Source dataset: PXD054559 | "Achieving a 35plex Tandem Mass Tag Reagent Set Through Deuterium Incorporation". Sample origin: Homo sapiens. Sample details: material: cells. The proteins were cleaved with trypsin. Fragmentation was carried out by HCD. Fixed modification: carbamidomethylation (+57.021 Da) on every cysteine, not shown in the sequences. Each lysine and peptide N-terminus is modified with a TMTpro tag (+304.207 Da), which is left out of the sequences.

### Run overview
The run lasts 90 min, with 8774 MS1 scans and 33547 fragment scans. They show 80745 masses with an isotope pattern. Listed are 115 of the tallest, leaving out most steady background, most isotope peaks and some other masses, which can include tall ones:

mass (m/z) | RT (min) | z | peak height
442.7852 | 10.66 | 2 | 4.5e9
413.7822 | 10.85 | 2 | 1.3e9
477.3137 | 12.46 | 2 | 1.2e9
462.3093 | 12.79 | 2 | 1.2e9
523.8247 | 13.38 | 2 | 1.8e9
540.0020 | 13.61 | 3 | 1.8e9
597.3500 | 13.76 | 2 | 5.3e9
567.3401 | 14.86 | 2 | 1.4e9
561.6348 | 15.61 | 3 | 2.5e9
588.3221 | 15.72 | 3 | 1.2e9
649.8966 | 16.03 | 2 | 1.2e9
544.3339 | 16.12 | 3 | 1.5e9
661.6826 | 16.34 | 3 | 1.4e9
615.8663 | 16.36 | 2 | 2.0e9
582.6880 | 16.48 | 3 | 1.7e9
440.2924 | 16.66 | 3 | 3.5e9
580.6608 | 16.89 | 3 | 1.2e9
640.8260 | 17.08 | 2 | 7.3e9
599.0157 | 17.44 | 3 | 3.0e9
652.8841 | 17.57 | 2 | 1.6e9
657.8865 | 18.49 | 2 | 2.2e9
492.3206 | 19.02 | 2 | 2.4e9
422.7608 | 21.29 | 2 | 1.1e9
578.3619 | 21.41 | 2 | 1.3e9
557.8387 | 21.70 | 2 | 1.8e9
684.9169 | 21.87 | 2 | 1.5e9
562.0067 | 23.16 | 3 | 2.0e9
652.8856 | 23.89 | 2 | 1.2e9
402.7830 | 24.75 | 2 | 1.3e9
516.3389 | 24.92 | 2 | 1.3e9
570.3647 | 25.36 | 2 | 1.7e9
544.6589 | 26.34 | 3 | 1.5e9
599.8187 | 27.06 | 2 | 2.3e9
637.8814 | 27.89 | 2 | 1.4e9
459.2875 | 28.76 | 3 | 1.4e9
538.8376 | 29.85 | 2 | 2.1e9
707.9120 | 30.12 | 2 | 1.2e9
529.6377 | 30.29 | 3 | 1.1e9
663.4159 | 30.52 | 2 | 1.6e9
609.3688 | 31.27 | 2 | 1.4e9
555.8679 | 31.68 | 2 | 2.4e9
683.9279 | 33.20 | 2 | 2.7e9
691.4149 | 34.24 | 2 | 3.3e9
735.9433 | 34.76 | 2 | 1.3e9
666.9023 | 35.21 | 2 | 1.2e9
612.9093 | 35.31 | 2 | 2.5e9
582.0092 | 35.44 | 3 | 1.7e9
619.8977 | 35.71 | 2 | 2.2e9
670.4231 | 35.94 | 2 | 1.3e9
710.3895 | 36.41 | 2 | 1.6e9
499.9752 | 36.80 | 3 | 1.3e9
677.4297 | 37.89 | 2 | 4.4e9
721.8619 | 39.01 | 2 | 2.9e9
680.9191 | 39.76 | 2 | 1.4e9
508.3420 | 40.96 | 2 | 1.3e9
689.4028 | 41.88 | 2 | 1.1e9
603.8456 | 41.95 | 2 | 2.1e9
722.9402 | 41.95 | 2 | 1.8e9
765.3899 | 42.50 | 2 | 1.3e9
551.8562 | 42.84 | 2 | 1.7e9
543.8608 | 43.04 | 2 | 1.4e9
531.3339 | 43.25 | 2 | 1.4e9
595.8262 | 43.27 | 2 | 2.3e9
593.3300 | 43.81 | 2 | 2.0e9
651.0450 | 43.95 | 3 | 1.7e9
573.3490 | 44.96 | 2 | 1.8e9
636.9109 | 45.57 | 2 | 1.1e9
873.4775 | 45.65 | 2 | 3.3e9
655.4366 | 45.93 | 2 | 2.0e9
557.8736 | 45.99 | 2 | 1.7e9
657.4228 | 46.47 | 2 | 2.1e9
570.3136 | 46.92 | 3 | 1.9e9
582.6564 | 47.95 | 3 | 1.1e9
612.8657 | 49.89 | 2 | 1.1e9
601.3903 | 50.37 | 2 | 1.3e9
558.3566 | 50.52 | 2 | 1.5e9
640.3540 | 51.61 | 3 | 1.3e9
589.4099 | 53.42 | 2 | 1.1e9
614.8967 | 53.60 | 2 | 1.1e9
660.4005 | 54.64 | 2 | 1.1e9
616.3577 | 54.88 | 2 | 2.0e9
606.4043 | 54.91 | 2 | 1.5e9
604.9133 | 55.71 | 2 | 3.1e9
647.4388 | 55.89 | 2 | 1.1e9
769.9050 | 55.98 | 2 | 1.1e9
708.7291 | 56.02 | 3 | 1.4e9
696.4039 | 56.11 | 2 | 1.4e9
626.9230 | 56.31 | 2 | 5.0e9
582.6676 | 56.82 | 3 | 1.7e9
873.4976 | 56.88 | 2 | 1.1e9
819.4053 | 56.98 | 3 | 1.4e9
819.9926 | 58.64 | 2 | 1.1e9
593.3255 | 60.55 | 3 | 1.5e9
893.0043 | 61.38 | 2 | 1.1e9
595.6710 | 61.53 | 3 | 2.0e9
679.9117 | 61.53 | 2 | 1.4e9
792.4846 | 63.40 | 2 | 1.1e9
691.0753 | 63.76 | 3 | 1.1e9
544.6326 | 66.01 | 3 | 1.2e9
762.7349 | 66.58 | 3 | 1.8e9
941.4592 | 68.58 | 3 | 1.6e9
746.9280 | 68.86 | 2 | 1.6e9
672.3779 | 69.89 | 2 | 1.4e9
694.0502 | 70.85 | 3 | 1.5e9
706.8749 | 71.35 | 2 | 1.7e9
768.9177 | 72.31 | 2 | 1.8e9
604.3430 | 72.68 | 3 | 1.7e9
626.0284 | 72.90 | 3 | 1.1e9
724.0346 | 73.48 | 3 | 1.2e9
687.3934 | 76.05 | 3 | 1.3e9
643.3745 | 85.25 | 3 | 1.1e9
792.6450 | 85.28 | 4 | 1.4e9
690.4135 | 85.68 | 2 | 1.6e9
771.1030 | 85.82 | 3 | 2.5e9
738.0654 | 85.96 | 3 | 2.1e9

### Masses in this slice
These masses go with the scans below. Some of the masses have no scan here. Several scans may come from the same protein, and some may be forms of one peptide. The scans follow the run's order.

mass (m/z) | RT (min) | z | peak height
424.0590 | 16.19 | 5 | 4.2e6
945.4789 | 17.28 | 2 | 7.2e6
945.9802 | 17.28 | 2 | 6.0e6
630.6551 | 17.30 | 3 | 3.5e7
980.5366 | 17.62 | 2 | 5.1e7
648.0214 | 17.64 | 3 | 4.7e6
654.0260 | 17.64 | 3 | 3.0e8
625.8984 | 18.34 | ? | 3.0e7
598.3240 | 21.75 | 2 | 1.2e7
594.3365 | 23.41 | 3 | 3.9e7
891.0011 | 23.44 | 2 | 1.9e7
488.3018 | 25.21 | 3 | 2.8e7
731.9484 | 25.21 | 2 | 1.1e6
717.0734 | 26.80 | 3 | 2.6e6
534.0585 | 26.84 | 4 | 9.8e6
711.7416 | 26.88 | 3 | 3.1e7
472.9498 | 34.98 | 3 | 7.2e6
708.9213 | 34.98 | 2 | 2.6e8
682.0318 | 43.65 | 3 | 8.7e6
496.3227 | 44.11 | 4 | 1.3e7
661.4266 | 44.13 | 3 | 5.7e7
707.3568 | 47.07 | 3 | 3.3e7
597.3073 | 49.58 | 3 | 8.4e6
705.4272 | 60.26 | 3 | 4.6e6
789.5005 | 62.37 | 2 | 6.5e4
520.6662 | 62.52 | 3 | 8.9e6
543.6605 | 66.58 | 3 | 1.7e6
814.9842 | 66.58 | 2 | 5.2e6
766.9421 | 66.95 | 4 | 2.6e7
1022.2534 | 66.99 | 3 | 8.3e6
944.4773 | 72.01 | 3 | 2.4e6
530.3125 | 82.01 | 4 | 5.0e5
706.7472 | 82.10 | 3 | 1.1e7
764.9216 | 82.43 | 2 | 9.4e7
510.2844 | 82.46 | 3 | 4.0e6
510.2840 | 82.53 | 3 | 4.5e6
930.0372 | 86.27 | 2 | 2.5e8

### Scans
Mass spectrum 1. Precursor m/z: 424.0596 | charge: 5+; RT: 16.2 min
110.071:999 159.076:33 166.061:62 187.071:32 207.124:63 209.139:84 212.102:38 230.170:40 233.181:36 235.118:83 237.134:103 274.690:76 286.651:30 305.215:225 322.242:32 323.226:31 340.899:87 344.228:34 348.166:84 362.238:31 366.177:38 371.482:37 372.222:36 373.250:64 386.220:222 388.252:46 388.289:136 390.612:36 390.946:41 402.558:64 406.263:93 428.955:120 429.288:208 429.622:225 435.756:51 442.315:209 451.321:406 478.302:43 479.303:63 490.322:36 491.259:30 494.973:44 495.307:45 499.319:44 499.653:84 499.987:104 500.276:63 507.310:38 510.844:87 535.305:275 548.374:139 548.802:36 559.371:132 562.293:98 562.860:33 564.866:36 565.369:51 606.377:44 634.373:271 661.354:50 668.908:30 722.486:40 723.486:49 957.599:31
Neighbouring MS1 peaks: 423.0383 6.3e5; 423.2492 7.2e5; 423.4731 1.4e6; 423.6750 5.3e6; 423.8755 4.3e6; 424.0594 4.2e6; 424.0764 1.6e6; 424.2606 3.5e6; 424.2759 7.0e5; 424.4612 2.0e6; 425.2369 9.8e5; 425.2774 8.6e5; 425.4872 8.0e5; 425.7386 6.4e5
What each peak is: [(110.07, "Imm-H"), (207.12, "internal PH-CO"), (209.14, "internal VH-CO"), (235.12, "internal PH"), (237.13, "internal VH"), (305.22, "whole tag"), (340.90, "y3+++"), (348.17, "internal EVH-H2O"), (366.18, "internal EVH"), (373.25, "y4+++"), (386.22, "b4++"), (406.26, "b1"), (435.76, "b5++"), (442.32, "y2++"), (451.32, "y1"), (494.97, "y7+++"), (495.31, "y7+++ 13C"), (500.28, "b6++"), (507.31, "a2"), (510.84, "y3++"), (535.31, "b2"), (548.80, "b7++"), (559.37, "y4++"), (606.38, "a3"), (634.37, "b3")]
Best hit: TEVHVEPHKK (0.99)

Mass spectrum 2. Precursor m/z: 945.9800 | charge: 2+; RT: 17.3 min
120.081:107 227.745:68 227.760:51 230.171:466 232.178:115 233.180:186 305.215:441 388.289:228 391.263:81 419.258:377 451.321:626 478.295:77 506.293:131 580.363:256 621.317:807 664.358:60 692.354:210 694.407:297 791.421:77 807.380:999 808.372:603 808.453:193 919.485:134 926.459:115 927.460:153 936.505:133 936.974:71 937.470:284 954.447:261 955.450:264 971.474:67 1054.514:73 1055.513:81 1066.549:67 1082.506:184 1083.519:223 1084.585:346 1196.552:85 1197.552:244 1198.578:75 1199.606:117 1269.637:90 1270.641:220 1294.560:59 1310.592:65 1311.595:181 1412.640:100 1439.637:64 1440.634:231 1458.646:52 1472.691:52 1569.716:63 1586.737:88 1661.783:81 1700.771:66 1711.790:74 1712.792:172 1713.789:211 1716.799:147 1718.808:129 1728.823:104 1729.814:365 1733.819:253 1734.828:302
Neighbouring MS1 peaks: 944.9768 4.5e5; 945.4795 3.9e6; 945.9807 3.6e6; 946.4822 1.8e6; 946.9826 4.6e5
What each peak is: [(120.08, "Imm-F"), (305.22, "whole tag"), (391.26, "a1"), (419.26, "b1"), (451.32, "y1"), (478.30, "a2"), (506.29, "b2"), (580.36, "y2"), (621.32, "b3"), (664.36, "a4"), (692.35, "b4"), (694.41, "y3"), (791.42, "y4-NH3"), (807.38, "b5"), (808.45, "y4"), (919.49, "y5-NH3"), (926.46, "a6"), (927.46, "a6 13C"), (936.51, "y5"), (936.97, "precursor-NH3++"), (937.47, "precursor-NH3++ 13C"), (954.45, "b6"), (955.45, "b6 13C"), (1054.51, "a7"), (1055.51, "a7 13C"), (1066.55, "y6-NH3"), (1082.51, "b7"), (1083.52, "b7 13C"), (1196.55, "b8"), (1197.55, "b8 13C"), (1269.64, "y8"), (1270.64, "y8 13C"), (1310.59, "b9"), (1311.60, "b9 13C"), (1439.64, "b10"), (1440.63, "b10 13C")]
Best hit: NSDADFQNNEK as its M+1 isotope (0.99)

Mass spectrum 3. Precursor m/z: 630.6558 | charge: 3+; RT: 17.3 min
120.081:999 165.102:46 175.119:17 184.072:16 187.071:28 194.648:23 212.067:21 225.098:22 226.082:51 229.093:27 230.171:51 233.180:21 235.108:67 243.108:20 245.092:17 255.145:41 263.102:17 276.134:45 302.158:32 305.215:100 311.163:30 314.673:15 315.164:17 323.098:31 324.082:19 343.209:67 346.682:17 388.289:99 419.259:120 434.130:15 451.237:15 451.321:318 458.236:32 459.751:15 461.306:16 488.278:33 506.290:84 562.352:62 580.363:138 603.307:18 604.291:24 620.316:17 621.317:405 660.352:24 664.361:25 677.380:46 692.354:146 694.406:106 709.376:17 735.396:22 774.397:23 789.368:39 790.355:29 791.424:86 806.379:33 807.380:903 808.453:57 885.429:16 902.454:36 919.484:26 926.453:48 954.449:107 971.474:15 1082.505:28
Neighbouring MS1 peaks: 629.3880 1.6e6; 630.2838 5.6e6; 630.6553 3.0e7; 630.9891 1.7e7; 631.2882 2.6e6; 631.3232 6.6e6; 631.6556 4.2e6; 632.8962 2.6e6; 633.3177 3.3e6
What each peak is: [(120.08, "Imm-F"), (187.07, "internal DA"), (229.09, "internal NN"), (235.11, "internal DF-CO"), (243.11, "internal QN"), (263.10, "internal DF"), (276.13, "internal FQ"), (305.22, "whole tag"), (419.26, "b1"), (451.32, "y1"), (459.75, "y5-H2O++"), (488.28, "b2-H2O"), (506.29, "b2"), (562.35, "y2-H2O"), (580.36, "y2"), (603.31, "b3-H2O"), (604.29, "b3-NH3"), (621.32, "b3"), (664.36, "a4"), (677.38, "y3-NH3"), (692.35, "b4"), (694.41, "y3"), (789.37, "b5-H2O"), (790.36, "b5-NH3"), (791.42, "y4-NH3"), (807.38, "b5"), (808.45, "y4"), (919.48, "y5-NH3"), (926.45, "a6"), (954.45, "b6"), (1082.51, "b7")]
Best hit: NSDADFQNNEK (0.99)

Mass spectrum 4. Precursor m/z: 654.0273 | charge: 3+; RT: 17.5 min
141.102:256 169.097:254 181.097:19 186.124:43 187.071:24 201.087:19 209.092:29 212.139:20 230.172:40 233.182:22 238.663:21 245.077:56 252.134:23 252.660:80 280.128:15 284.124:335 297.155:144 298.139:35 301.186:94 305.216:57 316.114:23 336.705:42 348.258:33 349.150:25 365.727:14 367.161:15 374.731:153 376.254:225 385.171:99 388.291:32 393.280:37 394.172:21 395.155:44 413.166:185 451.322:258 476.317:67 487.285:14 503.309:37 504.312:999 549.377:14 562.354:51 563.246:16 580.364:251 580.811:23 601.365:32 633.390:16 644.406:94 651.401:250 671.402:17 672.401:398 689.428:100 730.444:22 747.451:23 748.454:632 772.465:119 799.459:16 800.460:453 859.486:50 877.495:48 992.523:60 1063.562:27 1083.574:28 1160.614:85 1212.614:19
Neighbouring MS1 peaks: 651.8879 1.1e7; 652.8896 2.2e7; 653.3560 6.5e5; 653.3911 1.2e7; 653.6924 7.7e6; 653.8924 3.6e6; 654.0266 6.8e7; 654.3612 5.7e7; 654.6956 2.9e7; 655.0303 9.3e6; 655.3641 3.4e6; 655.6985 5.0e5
What each peak is: [(141.10, "internal PA-CO"), (169.10, "internal PA"), (187.07, "internal AD"), (201.09, "internal AE"), (245.08, "internal DE"), (280.13, "internal EPA-H2O"), (284.12, "internal PAD"), (297.16, "internal QPA"), (298.14, "internal EPA"), (305.22, "whole tag"), (316.11, "internal ADE"), (348.26, "a1"), (365.73, "y4-H2O++"), (374.73, "y4++"), (376.25, "b1"), (413.17, "internal PADE"), (451.32, "y1"), (476.32, "a2"), (487.29, "b2-NH3"), (504.31, "b2"), (562.35, "y2-H2O"), (580.36, "y2"), (580.81, "y8++"), (601.37, "b3"), (633.39, "y3-H2O"), (644.41, "a4"), (651.40, "y3"), (672.40, "b4"), (730.44, "y4-H2O"), (748.45, "y4"), (772.47, "a5"), (800.46, "b5"), (859.49, "y5-H2O"), (877.50, "y5"), (992.52, "y6"), (1063.56, "y7"), (1083.57, "b8"), (1160.61, "y8"), (1212.61, "b9")]
Best hit: AQPAQPADEPAEK (0.99)

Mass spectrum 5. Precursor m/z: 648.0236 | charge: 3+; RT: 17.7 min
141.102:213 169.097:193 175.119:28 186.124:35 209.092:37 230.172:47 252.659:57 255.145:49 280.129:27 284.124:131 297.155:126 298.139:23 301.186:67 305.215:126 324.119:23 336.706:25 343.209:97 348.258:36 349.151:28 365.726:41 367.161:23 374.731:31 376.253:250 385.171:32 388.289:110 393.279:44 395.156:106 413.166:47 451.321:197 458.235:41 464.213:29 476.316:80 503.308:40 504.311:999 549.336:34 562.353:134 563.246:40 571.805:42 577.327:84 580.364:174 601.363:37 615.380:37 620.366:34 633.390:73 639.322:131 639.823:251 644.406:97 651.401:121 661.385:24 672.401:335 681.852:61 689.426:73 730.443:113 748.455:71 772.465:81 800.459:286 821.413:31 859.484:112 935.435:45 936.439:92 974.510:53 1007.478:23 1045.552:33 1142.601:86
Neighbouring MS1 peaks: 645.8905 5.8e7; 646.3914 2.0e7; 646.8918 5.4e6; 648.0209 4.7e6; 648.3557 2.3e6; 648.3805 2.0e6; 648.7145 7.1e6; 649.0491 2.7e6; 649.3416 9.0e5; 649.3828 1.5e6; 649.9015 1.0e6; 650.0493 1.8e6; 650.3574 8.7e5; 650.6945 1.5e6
Against scan 4, this peptide measures about 18.01 Da lighter. Shared peaks include scan 4's b3, b4, b5, y1, y2, y3, y4 and y4++. Shifted by that mass, divided by the ion's charge: that scan's y5 to 859.48, y6 to 974.51, y7 to 1045.55, y8 to 1142.60, y8++ to 571.81.
What each peak is: [(141.10, "internal PA-CO"), (169.10, "internal PA"), (209.09, "internal E(-h2o)P"), (280.13, "internal E(-h2o)PA"), (284.12, "internal PAD"), (297.16, "internal QPA"), (298.14, "internal PAE"), (305.22, "whole tag"), (324.12, "internal DE(-h2o)P"), (348.26, "a1"), (365.73, "y4-H2O++"), (374.73, "y4++"), (376.25, "b1"), (395.16, "internal PADE(-h2o)"), (451.32, "y1"), (476.32, "a2"), (504.31, "b2"), (562.35, "y2-H2O"), (563.25, "internal PADE(-h2o)PA"), (571.81, "y8++"), (580.36, "y2"), (601.36, "b3"), (633.39, "y3-H2O"), (644.41, "a4"), (651.40, "y3"), (672.40, "b4"), (730.44, "y4-H2O"), (748.46, "y4"), (772.47, "a5"), (800.46, "b5"), (859.48, "y5"), (974.51, "y6"), (1045.55, "y7"), (1142.60, "y8")]
Best hit: AQPAQPADE(-h2o)PAEK (0.60) / AQPAQPAD(-h2o)EPAEK (0.25)
The doubt is over which residue is modified.

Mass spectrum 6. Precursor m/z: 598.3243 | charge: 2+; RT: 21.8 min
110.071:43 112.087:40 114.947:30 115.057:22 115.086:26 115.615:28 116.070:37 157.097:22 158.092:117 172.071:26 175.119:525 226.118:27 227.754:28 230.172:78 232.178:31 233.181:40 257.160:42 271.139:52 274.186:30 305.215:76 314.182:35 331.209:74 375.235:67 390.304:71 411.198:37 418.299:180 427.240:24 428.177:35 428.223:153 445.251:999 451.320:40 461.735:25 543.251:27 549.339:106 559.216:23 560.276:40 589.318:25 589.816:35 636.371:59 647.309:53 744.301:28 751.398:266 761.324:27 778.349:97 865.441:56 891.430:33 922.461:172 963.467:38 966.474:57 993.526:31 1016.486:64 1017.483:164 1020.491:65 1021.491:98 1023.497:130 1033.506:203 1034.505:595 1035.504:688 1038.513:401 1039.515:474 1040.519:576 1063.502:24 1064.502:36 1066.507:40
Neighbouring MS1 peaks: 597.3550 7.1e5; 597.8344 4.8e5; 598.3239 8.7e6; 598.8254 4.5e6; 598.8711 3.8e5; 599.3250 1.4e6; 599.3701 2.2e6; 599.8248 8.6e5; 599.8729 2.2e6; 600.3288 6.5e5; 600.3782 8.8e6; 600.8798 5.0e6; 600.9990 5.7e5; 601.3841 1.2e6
What each peak is: [(112.09, "Imm-R-NH3"), (157.10, "internal GV"), (158.09, "y1-NH3"), (172.07, "internal NG"), (175.12, "y1"), (257.16, "y2-NH3"), (271.14, "internal NGV"), (274.19, "y2"), (305.22, "whole tag"), (314.18, "y3-NH3"), (331.21, "y3"), (390.30, "a1"), (418.30, "b1"), (427.24, "y4-H2O"), (428.22, "y4-NH3"), (445.25, "y4"), (543.25, "y5-NH3"), (549.34, "b2"), (560.28, "y5"), (589.32, "precursor-H2O++"), (589.82, "precursor-NH3++"), (636.37, "b3"), (647.31, "y6"), (751.40, "b4"), (761.32, "y7-NH3"), (778.35, "y7"), (865.44, "b5"), (922.46, "b6")]
Best hit: LMSDNGVR (0.99)

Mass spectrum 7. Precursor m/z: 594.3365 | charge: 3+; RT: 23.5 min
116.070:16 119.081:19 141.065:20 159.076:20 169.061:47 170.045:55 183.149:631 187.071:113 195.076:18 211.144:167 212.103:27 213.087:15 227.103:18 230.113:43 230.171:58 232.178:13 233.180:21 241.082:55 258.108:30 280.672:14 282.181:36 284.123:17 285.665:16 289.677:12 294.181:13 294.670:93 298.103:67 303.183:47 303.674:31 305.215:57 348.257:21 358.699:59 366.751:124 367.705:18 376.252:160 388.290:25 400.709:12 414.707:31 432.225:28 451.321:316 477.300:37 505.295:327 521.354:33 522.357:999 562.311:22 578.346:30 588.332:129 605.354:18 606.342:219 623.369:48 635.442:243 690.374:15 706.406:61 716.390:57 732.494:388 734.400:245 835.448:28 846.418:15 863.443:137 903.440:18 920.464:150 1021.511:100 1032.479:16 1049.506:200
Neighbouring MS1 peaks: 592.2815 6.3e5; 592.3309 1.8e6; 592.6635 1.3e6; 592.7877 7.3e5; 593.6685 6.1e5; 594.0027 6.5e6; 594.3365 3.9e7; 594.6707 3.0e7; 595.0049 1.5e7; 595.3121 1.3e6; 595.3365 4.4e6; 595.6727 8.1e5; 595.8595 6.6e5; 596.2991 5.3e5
What each peak is: [(159.08, "internal EG-CO"), (169.06, "internal EG-H2O"), (183.15, "internal PI-CO"), (187.07, "internal EG"), (211.14, "internal PI"), (212.10, "internal TQ-H2O"), (227.10, "internal EP"), (230.11, "internal TQ"), (258.11, "internal QE"), (282.18, "internal PIA"), (284.12, "internal GEP"), (305.22, "whole tag"), (348.26, "a1"), (366.75, "y4++"), (376.25, "b1"), (451.32, "y1"), (477.30, "a2"), (505.30, "b2"), (522.36, "y2"), (578.35, "a3"), (588.33, "y8++"), (606.34, "b3"), (635.44, "y3"), (706.41, "a4"), (716.39, "b4-H2O"), (732.49, "y4"), (734.40, "b4"), (835.45, "a5"), (846.42, "b5-NH3"), (863.44, "b5"), (903.44, "b6-NH3"), (920.46, "b6"), (1021.51, "a7"), (1032.48, "b7-NH3"), (1049.51, "b7")]
Best hit: AETQEGEPIAK (0.99)

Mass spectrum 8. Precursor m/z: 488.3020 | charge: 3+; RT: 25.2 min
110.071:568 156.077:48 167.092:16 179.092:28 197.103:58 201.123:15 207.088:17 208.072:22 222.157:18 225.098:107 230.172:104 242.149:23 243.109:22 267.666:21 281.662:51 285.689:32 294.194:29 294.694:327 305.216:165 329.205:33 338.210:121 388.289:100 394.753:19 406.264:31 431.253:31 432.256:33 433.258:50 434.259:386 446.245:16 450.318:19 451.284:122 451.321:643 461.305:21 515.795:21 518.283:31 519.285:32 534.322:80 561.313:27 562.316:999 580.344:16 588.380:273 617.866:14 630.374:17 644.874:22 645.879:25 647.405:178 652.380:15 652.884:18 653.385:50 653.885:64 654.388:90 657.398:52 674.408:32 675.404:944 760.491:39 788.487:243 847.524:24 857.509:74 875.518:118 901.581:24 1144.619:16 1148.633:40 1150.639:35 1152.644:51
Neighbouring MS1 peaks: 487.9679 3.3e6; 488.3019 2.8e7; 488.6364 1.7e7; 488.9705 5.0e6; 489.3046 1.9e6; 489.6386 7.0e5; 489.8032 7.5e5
What each peak is: [(110.07, "Imm-H"), (197.10, "internal SH-CO"), (201.12, "internal LS"), (207.09, "internal SH-H2O"), (225.10, "internal SH"), (242.15, "internal QL"), (294.69, "y2++"), (305.22, "whole tag"), (329.21, "y3-H2O++"), (338.21, "y3++"), (394.75, "y4++"), (406.26, "a1"), (434.26, "b1"), (451.32, "y1"), (534.32, "a2"), (562.32, "b2"), (588.38, "y2"), (647.41, "a3"), (657.40, "y3-H2O"), (675.40, "b3"), (760.49, "a4"), (788.49, "b4"), (847.52, "a5"), (857.51, "b5-H2O"), (875.52, "b5"), (901.58, "y5")]
Best hit: EQLLSHK (0.99)

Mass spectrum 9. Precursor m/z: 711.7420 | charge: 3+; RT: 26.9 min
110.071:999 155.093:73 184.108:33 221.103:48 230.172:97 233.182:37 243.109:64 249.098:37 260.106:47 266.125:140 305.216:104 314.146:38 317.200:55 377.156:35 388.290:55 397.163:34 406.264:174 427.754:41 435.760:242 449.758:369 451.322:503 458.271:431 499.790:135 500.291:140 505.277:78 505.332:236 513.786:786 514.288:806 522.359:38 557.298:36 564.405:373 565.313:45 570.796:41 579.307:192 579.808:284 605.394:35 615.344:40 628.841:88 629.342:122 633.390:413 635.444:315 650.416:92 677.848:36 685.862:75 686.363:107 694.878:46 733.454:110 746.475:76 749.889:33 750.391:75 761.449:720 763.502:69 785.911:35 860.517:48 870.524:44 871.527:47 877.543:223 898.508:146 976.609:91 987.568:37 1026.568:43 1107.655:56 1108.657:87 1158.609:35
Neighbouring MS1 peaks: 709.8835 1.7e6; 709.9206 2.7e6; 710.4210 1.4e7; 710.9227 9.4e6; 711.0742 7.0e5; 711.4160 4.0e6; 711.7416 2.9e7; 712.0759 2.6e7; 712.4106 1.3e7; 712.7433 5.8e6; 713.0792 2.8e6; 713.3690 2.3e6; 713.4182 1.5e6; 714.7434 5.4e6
What each peak is: [(110.07, "Imm-H"), (243.11, "internal NQ"), (260.11, "internal QM"), (266.13, "internal QH"), (305.22, "whole tag"), (314.15, "internal NQA"), (397.16, "internal HQM"), (406.26, "b1"), (449.76, "b5++"), (451.32, "y1"), (505.28, "b6-NH3++"), (505.33, "b2"), (513.79, "b6++"), (514.29, "b6++ 13C"), (564.41, "y2"), (570.80, "b7-NH3++"), (579.31, "b7++"), (605.39, "a3"), (628.84, "b8++"), (629.34, "b8++ 13C"), (633.39, "b3"), (635.44, "y3"), (685.86, "b9++"), (686.36, "b9++ 13C"), (733.45, "a4"), (746.48, "y4-NH3"), (749.89, "b10++"), (761.45, "b4"), (763.50, "y4"), (860.52, "y5-NH3"), (877.54, "y5"), (898.51, "b5"), (976.61, "y6"), (1026.57, "b6"), (1107.66, "y7")]
Best hit: TVQQHQMVNQALK (0.99)

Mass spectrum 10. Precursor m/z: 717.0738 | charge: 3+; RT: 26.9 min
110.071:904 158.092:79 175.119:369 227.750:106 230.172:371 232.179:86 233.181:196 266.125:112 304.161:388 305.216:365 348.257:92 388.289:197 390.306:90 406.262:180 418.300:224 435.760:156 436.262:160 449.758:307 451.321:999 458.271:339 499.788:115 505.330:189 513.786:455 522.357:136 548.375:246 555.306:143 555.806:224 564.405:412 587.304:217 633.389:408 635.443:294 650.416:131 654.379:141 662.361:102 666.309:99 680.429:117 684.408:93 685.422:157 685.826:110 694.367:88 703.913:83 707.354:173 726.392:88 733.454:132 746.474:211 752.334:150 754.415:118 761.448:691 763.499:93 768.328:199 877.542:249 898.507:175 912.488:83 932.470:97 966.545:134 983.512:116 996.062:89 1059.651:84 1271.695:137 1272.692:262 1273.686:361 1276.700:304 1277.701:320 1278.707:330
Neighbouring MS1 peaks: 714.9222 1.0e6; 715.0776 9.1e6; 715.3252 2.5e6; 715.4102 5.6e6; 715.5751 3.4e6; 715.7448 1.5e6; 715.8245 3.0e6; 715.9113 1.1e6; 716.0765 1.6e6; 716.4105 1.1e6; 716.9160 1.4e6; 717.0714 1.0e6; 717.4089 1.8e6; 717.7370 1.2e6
Compared with scan 9, this peptide measures about 16.00 Da heavier. Recurring here: that scan's b5, b5++, b6++, y1, y2, y3, y4 and y5. Shifted by that mass, divided by the ion's charge: scan 9's b7++ to 587.30.
What each peak is: [(110.07, "Imm-H"), (266.13, "internal QH"), (305.22, "whole tag"), (406.26, "b1"), (449.76, "b5++"), (451.32, "y1"), (505.33, "b2"), (513.79, "b6++"), (564.41, "y2"), (587.30, "b7++"), (633.39, "b3"), (635.44, "y3"), (733.45, "a4"), (746.47, "y4-NH3"), (761.45, "b4"), (763.50, "y4"), (877.54, "y5"), (898.51, "b5"), (1059.65, "y7-CH4SO")]
Best hit: TVQQHQM(ox)VNQALK (0.99)

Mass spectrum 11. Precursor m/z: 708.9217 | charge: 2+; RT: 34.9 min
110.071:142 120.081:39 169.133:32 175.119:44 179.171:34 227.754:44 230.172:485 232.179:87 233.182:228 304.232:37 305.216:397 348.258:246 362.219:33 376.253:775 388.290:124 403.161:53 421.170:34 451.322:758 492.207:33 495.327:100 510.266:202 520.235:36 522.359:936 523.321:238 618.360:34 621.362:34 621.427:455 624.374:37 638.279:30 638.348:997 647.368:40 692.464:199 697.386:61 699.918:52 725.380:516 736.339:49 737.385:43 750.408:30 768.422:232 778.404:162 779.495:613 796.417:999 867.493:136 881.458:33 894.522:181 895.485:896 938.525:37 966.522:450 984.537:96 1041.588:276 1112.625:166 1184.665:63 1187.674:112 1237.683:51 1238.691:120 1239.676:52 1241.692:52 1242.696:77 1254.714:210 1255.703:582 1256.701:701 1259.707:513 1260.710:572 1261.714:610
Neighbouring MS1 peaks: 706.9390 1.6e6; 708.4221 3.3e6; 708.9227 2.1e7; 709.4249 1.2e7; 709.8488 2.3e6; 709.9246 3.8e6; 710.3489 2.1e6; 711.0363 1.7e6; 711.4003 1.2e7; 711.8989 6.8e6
What each peak is: [(120.08, "Imm-F"), (305.22, "whole tag"), (348.26, "a1"), (376.25, "b1"), (421.17, "internal FDSA"), (451.32, "y1"), (495.33, "a2"), (522.36, "y2"), (523.32, "b2"), (621.43, "y3"), (638.35, "b3"), (692.46, "y4"), (697.39, "a4"), (699.92, "precursor-H2O++"), (725.38, "b4"), (768.42, "a5"), (778.40, "b5-H2O"), (779.50, "y5"), (796.42, "b5"), (867.49, "a6"), (894.52, "y6"), (895.49, "b6"), (938.53, "a7"), (966.52, "b7"), (1041.59, "y7")]
Best hit: AFDSAVAK (0.99)

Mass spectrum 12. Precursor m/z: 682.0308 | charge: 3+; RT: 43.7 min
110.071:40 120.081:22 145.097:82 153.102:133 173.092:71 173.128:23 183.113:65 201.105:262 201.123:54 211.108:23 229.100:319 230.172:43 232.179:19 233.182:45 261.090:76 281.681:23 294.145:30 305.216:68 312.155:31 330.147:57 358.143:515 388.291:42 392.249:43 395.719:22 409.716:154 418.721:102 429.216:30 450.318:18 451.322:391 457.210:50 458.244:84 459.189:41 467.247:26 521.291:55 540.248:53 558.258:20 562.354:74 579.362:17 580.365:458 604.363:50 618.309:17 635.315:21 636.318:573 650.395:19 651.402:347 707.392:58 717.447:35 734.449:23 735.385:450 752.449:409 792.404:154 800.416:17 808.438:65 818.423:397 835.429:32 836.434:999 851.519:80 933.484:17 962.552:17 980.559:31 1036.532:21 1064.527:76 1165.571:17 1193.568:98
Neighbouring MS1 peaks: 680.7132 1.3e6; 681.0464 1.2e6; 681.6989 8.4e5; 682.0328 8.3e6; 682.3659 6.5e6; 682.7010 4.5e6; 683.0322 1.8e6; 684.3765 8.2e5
What each peak is: [(145.10, "internal TA-CO"), (173.09, "internal TA"), (173.13, "internal VT-CO"), (183.11, "internal VT-H2O"), (201.11, "internal PM-CO"), (201.12, "internal VT"), (229.10, "internal PM"), (261.09, "internal ME"), (281.68, "y2-H2O++"), (305.22, "whole tag"), (330.15, "internal TPM"), (358.14, "internal PME"), (392.25, "b1"), (429.22, "internal VTPM"), (451.32, "y1"), (457.21, "internal PMEV"), (459.19, "internal TPME"), (521.29, "b2"), (558.26, "internal PMEVT"), (562.35, "y2-H2O"), (580.37, "y2"), (618.31, "b3-H2O"), (636.32, "b3"), (651.40, "y3"), (707.39, "a4"), (735.39, "b4"), (752.45, "y4"), (808.44, "a5"), (818.42, "b5-H2O"), (836.43, "b5"), (851.52, "y5"), (933.48, "b6"), (962.55, "y6-H2O"), (980.56, "y6"), (1036.53, "a7"), (1064.53, "b7"), (1165.57, "a8"), (1193.57, "b8")]
Best hit: SEDVTPMEVTAEK (0.99)

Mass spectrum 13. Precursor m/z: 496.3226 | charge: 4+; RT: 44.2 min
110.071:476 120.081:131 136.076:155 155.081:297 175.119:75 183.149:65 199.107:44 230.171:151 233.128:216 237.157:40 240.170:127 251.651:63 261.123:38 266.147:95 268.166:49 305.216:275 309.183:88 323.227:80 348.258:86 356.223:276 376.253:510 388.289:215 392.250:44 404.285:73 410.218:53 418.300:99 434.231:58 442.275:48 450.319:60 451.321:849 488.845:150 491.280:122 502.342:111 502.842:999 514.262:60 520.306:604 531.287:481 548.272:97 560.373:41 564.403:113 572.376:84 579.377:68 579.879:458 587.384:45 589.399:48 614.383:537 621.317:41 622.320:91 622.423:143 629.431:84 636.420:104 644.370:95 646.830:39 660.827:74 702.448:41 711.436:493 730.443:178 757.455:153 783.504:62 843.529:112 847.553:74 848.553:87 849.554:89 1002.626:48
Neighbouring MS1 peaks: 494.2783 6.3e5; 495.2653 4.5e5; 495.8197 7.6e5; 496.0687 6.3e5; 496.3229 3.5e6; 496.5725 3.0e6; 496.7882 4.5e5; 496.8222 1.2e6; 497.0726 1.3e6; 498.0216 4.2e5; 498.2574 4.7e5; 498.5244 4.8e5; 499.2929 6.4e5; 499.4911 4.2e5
What each peak is: [(136.08, "Imm-Y"), (155.08, "internal PG"), (233.13, "internal PY-CO"), (261.12, "internal PY"), (268.17, "internal PGI"), (305.22, "whole tag"), (348.26, "a1"), (356.22, "y3++"), (376.25, "b1"), (451.32, "y1"), (502.84, "b4++"), (572.38, "b3"), (579.88, "b6++"), (587.38, "internal KPG"), (614.38, "y2"), (629.43, "internal PVK"), (636.42, "b7++"), (711.44, "y3"), (783.50, "internal PVKPG")]
Best hit: APVKPGIPYK (0.90)

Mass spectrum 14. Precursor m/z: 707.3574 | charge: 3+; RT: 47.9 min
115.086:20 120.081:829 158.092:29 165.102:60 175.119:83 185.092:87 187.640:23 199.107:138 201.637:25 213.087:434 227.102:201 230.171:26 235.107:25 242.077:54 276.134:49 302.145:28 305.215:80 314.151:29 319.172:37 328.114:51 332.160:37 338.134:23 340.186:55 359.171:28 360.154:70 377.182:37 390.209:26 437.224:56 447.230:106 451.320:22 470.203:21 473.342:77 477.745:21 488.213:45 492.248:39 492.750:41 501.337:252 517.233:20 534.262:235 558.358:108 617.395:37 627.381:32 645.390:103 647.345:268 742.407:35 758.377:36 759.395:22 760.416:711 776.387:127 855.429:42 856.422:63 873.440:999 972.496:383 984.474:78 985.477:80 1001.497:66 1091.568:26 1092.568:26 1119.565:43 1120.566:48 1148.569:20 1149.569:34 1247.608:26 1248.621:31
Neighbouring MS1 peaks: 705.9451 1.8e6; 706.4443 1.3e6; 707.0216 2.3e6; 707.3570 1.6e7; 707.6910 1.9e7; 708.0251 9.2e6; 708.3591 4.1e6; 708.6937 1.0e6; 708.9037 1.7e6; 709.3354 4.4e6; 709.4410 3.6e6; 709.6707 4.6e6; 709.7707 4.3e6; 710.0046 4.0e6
What each peak is: [(120.08, "Imm-F"), (158.09, "y1-NH3"), (175.12, "y1"), (185.09, "internal DP-CO"), (199.11, "internal PE-CO"), (213.09, "internal DP"), (227.10, "internal PE"), (276.13, "internal FQ"), (302.15, "y3-NH3"), (305.22, "whole tag"), (319.17, "y3"), (328.11, "internal DPD"), (340.19, "internal PEL"), (360.15, "internal PDF"), (390.21, "y4"), (437.22, "y9++"), (447.23, "y5"), (473.34, "a2"), (488.21, "internal PDFQ"), (492.25, "y10-H2O++"), (492.75, "y10-H2O++ 13C"), (501.34, "b2"), (517.23, "y6-NH3"), (534.26, "y6"), (558.36, "b3"), (617.40, "a4"), (627.38, "b4-H2O"), (645.39, "b4"), (647.35, "y7"), (742.41, "b5-H2O"), (758.38, "y8-H2O"), (760.42, "b5"), (776.39, "y8"), (855.43, "y9-H2O"), (856.42, "y9-NH3"), (873.44, "y9"), (972.50, "b7"), (984.47, "y10-NH3"), (985.48, "y10-NH3 13C"), (1001.50, "y10"), (1091.57, "a8"), (1092.57, "a8 13C"), (1119.57, "b8"), (1120.57, "b8 13C"), (1148.57, "y11")]
Best hit: PVGSDPDFQPELSGAGSR (0.99)

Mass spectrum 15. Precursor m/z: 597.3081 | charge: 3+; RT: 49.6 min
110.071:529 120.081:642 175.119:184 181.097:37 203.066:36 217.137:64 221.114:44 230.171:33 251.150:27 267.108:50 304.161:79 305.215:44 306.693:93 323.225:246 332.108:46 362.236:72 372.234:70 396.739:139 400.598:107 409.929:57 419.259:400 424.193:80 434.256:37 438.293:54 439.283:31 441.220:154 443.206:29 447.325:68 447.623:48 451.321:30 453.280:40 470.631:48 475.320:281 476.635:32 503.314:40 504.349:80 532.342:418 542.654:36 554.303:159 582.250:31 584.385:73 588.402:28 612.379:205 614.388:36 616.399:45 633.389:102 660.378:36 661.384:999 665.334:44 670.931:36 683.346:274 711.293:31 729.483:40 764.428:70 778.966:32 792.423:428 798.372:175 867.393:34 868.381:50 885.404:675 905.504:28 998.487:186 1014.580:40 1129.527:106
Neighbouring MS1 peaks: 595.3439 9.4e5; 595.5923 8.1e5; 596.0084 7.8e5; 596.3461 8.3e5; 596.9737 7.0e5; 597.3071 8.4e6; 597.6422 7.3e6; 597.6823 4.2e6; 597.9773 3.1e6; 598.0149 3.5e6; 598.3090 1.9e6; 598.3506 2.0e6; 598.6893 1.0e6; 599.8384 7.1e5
What each peak is: [(110.07, "Imm-H"), (175.12, "y1"), (203.07, "internal SD"), (221.11, "y3++"), (251.15, "internal IH"), (267.11, "internal HE"), (304.16, "y2"), (305.22, "whole tag"), (332.11, "internal SDE"), (419.26, "b1"), (424.19, "y3-NH3"), (441.22, "y3"), (443.21, "y7++"), (504.35, "a2"), (532.34, "b2"), (554.30, "y4"), (633.39, "a3"), (661.38, "b3"), (665.33, "y5-H2O"), (683.35, "y5"), (764.43, "a4"), (792.42, "b4"), (798.37, "y6"), (867.39, "y7-H2O"), (868.38, "y7-NH3"), (885.40, "y7"), (905.50, "b5"), (998.49, "y8"), (1129.53, "y9")]
Best hit: NLEMISDEIHER (0.99)

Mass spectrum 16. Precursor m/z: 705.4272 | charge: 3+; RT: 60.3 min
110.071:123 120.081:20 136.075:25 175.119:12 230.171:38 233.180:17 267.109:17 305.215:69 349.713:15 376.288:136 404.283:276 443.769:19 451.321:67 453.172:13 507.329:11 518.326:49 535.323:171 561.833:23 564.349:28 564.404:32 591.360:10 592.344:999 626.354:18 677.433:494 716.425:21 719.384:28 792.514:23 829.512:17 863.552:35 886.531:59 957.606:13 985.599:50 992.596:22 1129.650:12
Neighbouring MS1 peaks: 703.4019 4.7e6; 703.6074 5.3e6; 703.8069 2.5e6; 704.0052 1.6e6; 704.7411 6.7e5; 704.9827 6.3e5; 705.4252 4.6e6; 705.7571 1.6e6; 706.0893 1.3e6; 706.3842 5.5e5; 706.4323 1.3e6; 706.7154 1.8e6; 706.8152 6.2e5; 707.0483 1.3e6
What each peak is: [(110.07, "Imm-H"), (305.22, "whole tag"), (376.29, "a1"), (404.28, "b1"), (451.32, "y1"), (453.17, "internal HEAD"), (518.33, "b2"), (561.83, "b8++"), (564.40, "y2"), (626.35, "b9++"), (716.43, "b4"), (719.38, "b11++"), (792.51, "y4"), (829.51, "b5"), (863.55, "y5"), (886.53, "b6"), (957.61, "a7"), (985.60, "b7"), (992.60, "y6"), (1129.65, "y7")]
Best hit: VNPTLGVHEADLLK (0.90)

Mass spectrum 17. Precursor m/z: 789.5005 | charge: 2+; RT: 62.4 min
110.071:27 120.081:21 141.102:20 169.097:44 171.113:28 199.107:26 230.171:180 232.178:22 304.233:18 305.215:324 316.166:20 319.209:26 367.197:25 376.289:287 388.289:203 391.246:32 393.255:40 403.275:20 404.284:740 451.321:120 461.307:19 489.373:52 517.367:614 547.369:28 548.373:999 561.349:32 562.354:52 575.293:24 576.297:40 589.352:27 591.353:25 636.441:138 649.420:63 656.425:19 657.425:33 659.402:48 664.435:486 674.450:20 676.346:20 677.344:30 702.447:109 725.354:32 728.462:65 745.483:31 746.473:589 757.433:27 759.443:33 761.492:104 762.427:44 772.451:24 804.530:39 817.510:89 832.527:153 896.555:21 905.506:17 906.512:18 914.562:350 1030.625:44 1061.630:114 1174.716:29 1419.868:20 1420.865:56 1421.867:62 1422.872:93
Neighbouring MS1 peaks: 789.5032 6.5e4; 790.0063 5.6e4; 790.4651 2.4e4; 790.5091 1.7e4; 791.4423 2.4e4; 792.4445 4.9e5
What each peak is: [(120.08, "Imm-F"), (141.10, "internal PA-CO"), (169.10, "internal PA"), (171.11, "internal PT-CO"), (199.11, "internal PT"), (305.22, "whole tag"), (316.17, "internal FPA"), (367.20, "internal PAPT"), (376.29, "a1"), (404.28, "b1"), (451.32, "y1"), (489.37, "a2"), (517.37, "b2"), (548.37, "y2"), (636.44, "a3"), (649.42, "y3"), (664.44, "b3"), (728.46, "y4-H2O"), (746.47, "y4"), (761.49, "b4"), (804.53, "a5"), (817.51, "y5"), (832.53, "b5"), (896.56, "y6-H2O"), (914.56, "y6"), (1030.63, "b7"), (1061.63, "y7"), (1174.72, "y8")]
Best hit: VIFPAPTPK (0.99)

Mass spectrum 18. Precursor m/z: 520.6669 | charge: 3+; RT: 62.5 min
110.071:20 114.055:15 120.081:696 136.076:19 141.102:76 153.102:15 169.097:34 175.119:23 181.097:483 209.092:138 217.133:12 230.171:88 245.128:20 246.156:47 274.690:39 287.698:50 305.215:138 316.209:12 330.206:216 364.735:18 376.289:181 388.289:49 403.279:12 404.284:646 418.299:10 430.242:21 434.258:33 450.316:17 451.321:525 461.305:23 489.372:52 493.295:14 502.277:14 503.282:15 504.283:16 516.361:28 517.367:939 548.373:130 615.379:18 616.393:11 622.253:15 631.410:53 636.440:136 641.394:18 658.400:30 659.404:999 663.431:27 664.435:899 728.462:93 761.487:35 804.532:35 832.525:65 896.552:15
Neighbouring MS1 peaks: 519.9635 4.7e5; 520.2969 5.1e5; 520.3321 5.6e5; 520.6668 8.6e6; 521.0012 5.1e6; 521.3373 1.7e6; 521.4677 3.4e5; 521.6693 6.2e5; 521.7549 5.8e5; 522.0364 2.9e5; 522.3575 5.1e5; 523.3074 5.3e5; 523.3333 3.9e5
Compared with scan 17, this peptide measures about 18.01 Da lighter. Recurring here: that scan's b1, b2, b3, b4, b5, y1 and y2. Moved by the same mass: scan 17's y3 to 631.41, y4 to 728.46, y6 to 896.55.
What each peak is: [(120.08, "Imm-F"), (141.10, "internal PA-CO"), (153.10, "internal PT(-h2o)-CO"), (169.10, "internal PA"), (181.10, "internal PT(-h2o)"), (217.13, "internal FP-CO"), (245.13, "internal FP"), (274.69, "y2++"), (305.22, "whole tag"), (316.21, "y3++"), (364.74, "y4++"), (376.29, "a1"), (404.28, "b1"), (451.32, "y1"), (489.37, "a2"), (517.37, "b2"), (548.37, "y2"), (631.41, "y3"), (636.44, "a3"), (664.44, "b3"), (728.46, "y4"), (761.49, "b4"), (804.53, "a5"), (832.53, "b5"), (896.55, "y6")]
Best hit: VIFPAPT(-h2o)PK (0.90)

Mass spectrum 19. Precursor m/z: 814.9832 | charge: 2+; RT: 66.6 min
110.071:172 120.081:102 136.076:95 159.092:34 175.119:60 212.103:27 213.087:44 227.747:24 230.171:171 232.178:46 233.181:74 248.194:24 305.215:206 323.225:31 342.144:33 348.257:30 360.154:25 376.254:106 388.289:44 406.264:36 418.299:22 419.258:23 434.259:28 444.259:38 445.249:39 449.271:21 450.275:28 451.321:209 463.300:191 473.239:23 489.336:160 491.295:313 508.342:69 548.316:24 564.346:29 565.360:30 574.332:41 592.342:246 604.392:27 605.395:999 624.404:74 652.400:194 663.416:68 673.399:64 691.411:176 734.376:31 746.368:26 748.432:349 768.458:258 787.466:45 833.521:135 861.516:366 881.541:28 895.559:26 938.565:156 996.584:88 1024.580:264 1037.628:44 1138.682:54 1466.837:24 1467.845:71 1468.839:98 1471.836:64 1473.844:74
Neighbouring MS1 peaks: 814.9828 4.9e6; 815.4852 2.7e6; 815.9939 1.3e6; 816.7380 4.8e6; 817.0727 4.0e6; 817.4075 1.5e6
What each peak is: [(136.08, "Imm-Y"), (159.09, "Imm-W"), (305.22, "whole tag"), (451.32, "y1"), (463.30, "a1"), (491.30, "b1"), (508.34, "y2"), (564.35, "a2"), (574.33, "b2-H2O"), (592.34, "b2"), (605.40, "y3"), (663.42, "a3"), (673.40, "b3-H2O"), (691.41, "b3"), (748.43, "b4"), (768.46, "y4"), (833.52, "a5"), (861.52, "b5"), (881.54, "y5"), (938.57, "y6"), (996.58, "a6"), (1024.58, "b6"), (1037.63, "y7"), (1138.68, "y8")]
Best hit: WTVGLYPGK (0.99)

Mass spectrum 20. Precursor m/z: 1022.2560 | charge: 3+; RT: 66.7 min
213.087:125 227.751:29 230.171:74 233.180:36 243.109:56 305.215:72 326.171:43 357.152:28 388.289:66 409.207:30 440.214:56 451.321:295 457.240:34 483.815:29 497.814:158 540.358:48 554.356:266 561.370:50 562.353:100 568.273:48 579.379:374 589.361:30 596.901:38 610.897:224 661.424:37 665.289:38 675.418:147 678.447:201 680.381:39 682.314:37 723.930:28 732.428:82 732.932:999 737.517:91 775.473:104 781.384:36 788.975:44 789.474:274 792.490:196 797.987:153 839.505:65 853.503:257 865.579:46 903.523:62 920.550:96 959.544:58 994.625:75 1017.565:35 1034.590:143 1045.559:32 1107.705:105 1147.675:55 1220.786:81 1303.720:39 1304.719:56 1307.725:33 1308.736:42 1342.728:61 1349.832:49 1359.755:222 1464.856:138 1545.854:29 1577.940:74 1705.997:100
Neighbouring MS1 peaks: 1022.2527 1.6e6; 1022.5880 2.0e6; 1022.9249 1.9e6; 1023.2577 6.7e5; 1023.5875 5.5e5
What each peak is: [(213.09, "internal PD"), (243.11, "internal NQ"), (305.22, "whole tag"), (326.17, "internal PDI"), (357.15, "internal NQN"), (440.21, "internal PDIN"), (451.32, "y1"), (497.81, "b3++"), (554.36, "b4++"), (561.37, "y2-H2O"), (562.35, "y2-NH3"), (568.27, "internal PDINQ"), (579.38, "y2"), (610.90, "b5++"), (661.42, "y3-NH3"), (675.42, "b6++"), (678.45, "y3"), (680.38, "y9++"), (682.31, "internal PDINQN"), (723.93, "b7-H2O++"), (732.93, "b7++"), (737.52, "b1"), (789.47, "b8++"), (792.49, "y4"), (853.50, "b9++"), (865.58, "b2"), (903.52, "y5-NH3"), (920.55, "y5"), (959.54, "b11++"), (994.63, "b3"), (1017.57, "y6-NH3"), (1034.59, "y6"), (1107.71, "b4"), (1147.68, "y7"), (1220.79, "b5"), (1307.73, "b17++"), (1342.73, "y9-NH3"), (1349.83, "b6"), (1359.76, "y9"), (1464.86, "b7"), (1577.94, "b8"), (1706.00, "b9")]
Best hit: KQELIEDLQPDINQNVQK (0.99)

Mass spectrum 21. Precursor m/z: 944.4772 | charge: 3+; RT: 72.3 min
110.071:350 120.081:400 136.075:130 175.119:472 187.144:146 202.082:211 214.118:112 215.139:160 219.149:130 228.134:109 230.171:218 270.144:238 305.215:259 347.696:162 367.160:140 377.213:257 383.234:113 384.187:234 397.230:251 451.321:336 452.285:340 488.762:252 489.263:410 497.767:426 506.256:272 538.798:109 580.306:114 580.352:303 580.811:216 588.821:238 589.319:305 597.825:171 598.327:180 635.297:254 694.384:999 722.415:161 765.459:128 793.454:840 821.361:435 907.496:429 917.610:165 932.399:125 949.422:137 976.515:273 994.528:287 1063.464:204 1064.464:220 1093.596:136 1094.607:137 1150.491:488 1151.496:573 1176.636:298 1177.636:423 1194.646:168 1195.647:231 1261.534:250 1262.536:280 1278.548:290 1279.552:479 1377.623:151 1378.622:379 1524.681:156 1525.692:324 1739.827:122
What each peak is: [(120.08, "Imm-F"), (175.12, "y1"), (187.14, "internal TI-CO"), (202.08, "internal NS"), (214.12, "internal NV"), (215.14, "internal TI"), (228.13, "internal VQ"), (305.22, "whole tag"), (377.21, "y3"), (452.29, "b1"), (506.26, "y4"), (635.30, "y5"), (694.38, "b3"), (765.46, "a4"), (793.45, "b4"), (821.36, "y7"), (907.50, "b5"), (932.40, "y8-NH3"), (949.42, "y8"), (976.52, "b6-H2O"), (994.53, "b6"), (1063.46, "y9"), (1064.46, "y9 13C"), (1093.60, "b7"), (1094.61, "b7 13C"), (1150.49, "y10"), (1151.50, "y10 13C"), (1176.64, "b8-H2O"), (1177.64, "b8-H2O 13C"), (1194.65, "b8"), (1195.65, "b8 13C"), (1261.53, "y11-NH3"), (1262.54, "y11-NH3 13C"), (1278.55, "y11"), (1377.62, "y12"), (1524.68, "y13")]
Best hit: FQNVNSVTIFVQSNQGEEETTR (0.99)

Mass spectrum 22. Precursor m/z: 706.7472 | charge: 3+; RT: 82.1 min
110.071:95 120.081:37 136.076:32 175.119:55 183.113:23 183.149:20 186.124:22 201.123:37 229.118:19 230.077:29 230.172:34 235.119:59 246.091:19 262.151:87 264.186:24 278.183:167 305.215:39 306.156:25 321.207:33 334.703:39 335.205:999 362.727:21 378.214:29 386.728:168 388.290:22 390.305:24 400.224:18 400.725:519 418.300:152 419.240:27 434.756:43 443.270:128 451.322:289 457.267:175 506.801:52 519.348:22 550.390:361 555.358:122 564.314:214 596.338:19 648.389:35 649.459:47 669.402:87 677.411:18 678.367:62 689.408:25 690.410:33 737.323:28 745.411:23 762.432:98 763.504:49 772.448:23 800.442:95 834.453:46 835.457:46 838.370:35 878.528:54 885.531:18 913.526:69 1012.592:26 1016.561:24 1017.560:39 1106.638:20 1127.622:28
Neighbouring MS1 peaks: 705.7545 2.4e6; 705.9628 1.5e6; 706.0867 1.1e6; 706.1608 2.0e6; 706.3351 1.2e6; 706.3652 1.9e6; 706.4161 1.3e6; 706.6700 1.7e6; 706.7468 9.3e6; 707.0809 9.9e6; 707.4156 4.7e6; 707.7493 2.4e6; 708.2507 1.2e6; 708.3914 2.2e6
What each peak is: [(110.07, "Imm-H"), (201.12, "internal DL-CO"), (229.12, "internal DL"), (230.08, "internal DN"), (246.09, "internal NM"), (278.18, "b2++"), (305.22, "whole tag"), (335.21, "b3++"), (390.31, "a1"), (400.73, "b4++"), (418.30, "b1"), (451.32, "y1"), (457.27, "b5++"), (506.80, "b6++"), (550.39, "y2"), (555.36, "b2"), (564.31, "b7++"), (649.46, "y3"), (669.40, "b3"), (678.37, "b9++"), (763.50, "y4"), (772.45, "a4"), (800.44, "b4"), (834.45, "b12++"), (878.53, "y5"), (885.53, "a5"), (913.53, "b5"), (1012.59, "b6"), (1106.64, "y7"), (1127.62, "b7")]
Best hit: LHNMIVDLDNVVK (0.99)

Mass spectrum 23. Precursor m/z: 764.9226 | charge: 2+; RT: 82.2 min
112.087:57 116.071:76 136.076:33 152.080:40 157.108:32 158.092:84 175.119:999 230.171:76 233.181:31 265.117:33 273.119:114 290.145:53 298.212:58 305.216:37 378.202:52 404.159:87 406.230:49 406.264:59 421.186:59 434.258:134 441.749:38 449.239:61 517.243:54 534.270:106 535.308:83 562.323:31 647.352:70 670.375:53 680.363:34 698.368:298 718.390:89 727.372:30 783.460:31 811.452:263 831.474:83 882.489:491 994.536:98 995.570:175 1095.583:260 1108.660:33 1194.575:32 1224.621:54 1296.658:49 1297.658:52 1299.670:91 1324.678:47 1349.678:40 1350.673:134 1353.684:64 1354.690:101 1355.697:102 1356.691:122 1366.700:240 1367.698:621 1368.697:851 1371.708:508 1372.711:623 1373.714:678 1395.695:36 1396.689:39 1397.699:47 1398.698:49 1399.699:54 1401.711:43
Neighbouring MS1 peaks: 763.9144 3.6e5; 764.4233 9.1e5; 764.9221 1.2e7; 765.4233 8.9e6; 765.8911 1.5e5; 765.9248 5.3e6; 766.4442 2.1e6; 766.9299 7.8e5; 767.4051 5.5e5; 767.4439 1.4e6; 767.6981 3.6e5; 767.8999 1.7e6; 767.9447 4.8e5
What each peak is: [(112.09, "Imm-R-NH3"), (136.08, "Imm-Y"), (157.11, "y1-H2O"), (158.09, "y1-NH3"), (175.12, "y1"), (265.12, "internal TY"), (273.12, "y2-NH3"), (290.15, "y2"), (298.21, "internal LAI"), (305.22, "whole tag"), (378.20, "internal TYL"), (404.16, "y3-NH3"), (406.26, "a1"), (421.19, "y3"), (434.26, "b1"), (449.24, "internal TYLA"), (517.24, "y4-NH3"), (534.27, "y4"), (535.31, "b2"), (647.35, "y5"), (670.38, "a3"), (680.36, "b3-H2O"), (698.37, "b3"), (718.39, "y6"), (783.46, "a4"), (811.45, "b4"), (831.47, "y7"), (882.49, "b5"), (994.54, "y8"), (995.57, "b6"), (1095.58, "y9"), (1108.66, "b7")]
Best hit: ETYLAILMDR (0.99)

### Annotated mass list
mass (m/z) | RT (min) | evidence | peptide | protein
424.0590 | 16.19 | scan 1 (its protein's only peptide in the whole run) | TEVHVEPHKK | UBASH3B (rests on one peptide)
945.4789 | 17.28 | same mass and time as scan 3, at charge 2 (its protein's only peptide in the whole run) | NSDADFQNNEK | NSMCE2 (rests on one peptide)
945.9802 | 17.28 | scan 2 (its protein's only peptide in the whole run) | NSDADFQNNEK as its M+1 isotope | NSMCE2 (rests on one peptide)
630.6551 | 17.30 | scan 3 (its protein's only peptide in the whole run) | NSDADFQNNEK | NSMCE2 (rests on one peptide)
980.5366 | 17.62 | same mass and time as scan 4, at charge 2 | AQPAQPADEPAEK | PSMA1
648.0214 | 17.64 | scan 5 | AQPAQPADE(-h2o)PAEK (site uncertain) | PSMA1
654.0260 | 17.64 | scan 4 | AQPAQPADEPAEK | PSMA1
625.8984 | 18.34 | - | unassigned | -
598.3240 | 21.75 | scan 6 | LMSDNGVR | SUCLG2
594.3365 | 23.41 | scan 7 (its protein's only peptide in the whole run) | AETQEGEPIAK | PPIE (rests on one peptide)
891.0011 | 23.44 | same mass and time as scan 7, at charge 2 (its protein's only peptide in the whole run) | AETQEGEPIAK | PPIE (rests on one peptide)
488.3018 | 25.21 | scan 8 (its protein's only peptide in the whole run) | EQLLSHK | LTN1 (rests on one peptide)
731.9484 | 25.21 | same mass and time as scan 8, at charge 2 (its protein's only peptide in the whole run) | EQLLSHK | LTN1 (rests on one peptide)
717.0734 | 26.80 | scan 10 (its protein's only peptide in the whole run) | TVQQHQM(ox)VNQALK | BOLA3 (rests on one peptide)
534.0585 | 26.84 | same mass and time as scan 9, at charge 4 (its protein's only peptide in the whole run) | TVQQHQMVNQALK | BOLA3 (rests on one peptide)
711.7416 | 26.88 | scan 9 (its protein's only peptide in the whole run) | TVQQHQMVNQALK | BOLA3 (rests on one peptide)
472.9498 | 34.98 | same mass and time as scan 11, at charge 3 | AFDSAVAK | IMMT
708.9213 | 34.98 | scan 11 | AFDSAVAK | IMMT
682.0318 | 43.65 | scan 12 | SEDVTPMEVTAEK | NFAT5
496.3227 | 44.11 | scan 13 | APVKPGIPYK | NNT
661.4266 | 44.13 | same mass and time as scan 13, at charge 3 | APVKPGIPYK | NNT
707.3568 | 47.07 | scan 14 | PVGSDPDFQPELSGAGSR | TXNL1
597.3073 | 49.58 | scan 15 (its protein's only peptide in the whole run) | NLEMISDEIHER | SH3BP5 (rests on one peptide)
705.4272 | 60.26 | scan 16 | VNPTLGVHEADLLK | NNT
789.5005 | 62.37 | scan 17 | VIFPAPTPK | NNT
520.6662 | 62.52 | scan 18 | VIFPAPT(-h2o)PK | NNT
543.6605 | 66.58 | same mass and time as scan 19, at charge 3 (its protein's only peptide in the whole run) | WTVGLYPGK | POMGNT2 (rests on one peptide)
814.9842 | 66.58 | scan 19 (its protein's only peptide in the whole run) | WTVGLYPGK | POMGNT2 (rests on one peptide)
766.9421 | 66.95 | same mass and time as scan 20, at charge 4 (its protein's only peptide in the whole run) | KQELIEDLQPDINQNVQK | HOOK1 (rests on one peptide)
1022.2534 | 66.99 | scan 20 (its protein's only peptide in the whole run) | KQELIEDLQPDINQNVQK | HOOK1 (rests on one peptide)
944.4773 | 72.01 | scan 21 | FQNVNSVTIFVQSNQGEEETTR | TXNL1
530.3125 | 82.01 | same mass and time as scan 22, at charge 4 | LHNMIVDLDNVVK | IMMT
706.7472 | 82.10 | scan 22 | LHNMIVDLDNVVK | IMMT
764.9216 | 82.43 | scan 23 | ETYLAILMDR | SUCLG2
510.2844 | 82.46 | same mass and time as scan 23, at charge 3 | ETYLAILMDR | SUCLG2
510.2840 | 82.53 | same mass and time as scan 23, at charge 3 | ETYLAILMDR | SUCLG2
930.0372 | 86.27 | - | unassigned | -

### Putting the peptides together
- Scans 6 and 23: 2 peptides of Succinate--CoA ligase [GDP-forming] subunit beta, mitochondrial (SUCLG2, Q96I99). These scans cover residues 48-55 and 151-160 of its 432 residues.
- Scans 11 and 22: 2 peptides of MICOS complex subunit MIC60 (IMMT, Q16891). These scans cover residues 331-343 and 444-451 of its 758 residues.
- Scans 13, 16, 17 and 18: 3 peptides of NAD(P) transhydrogenase, mitochondrial (NNT, Q13423). These scans cover residues 46-55, 133-146 and 434-442 of its 1086 residues.
- Scans 14 and 21: 2 peptides of Thioredoxin-like protein 1 (TXNL1, O43396). These scans cover residues 6-23 and 238-259 of its 289 residues.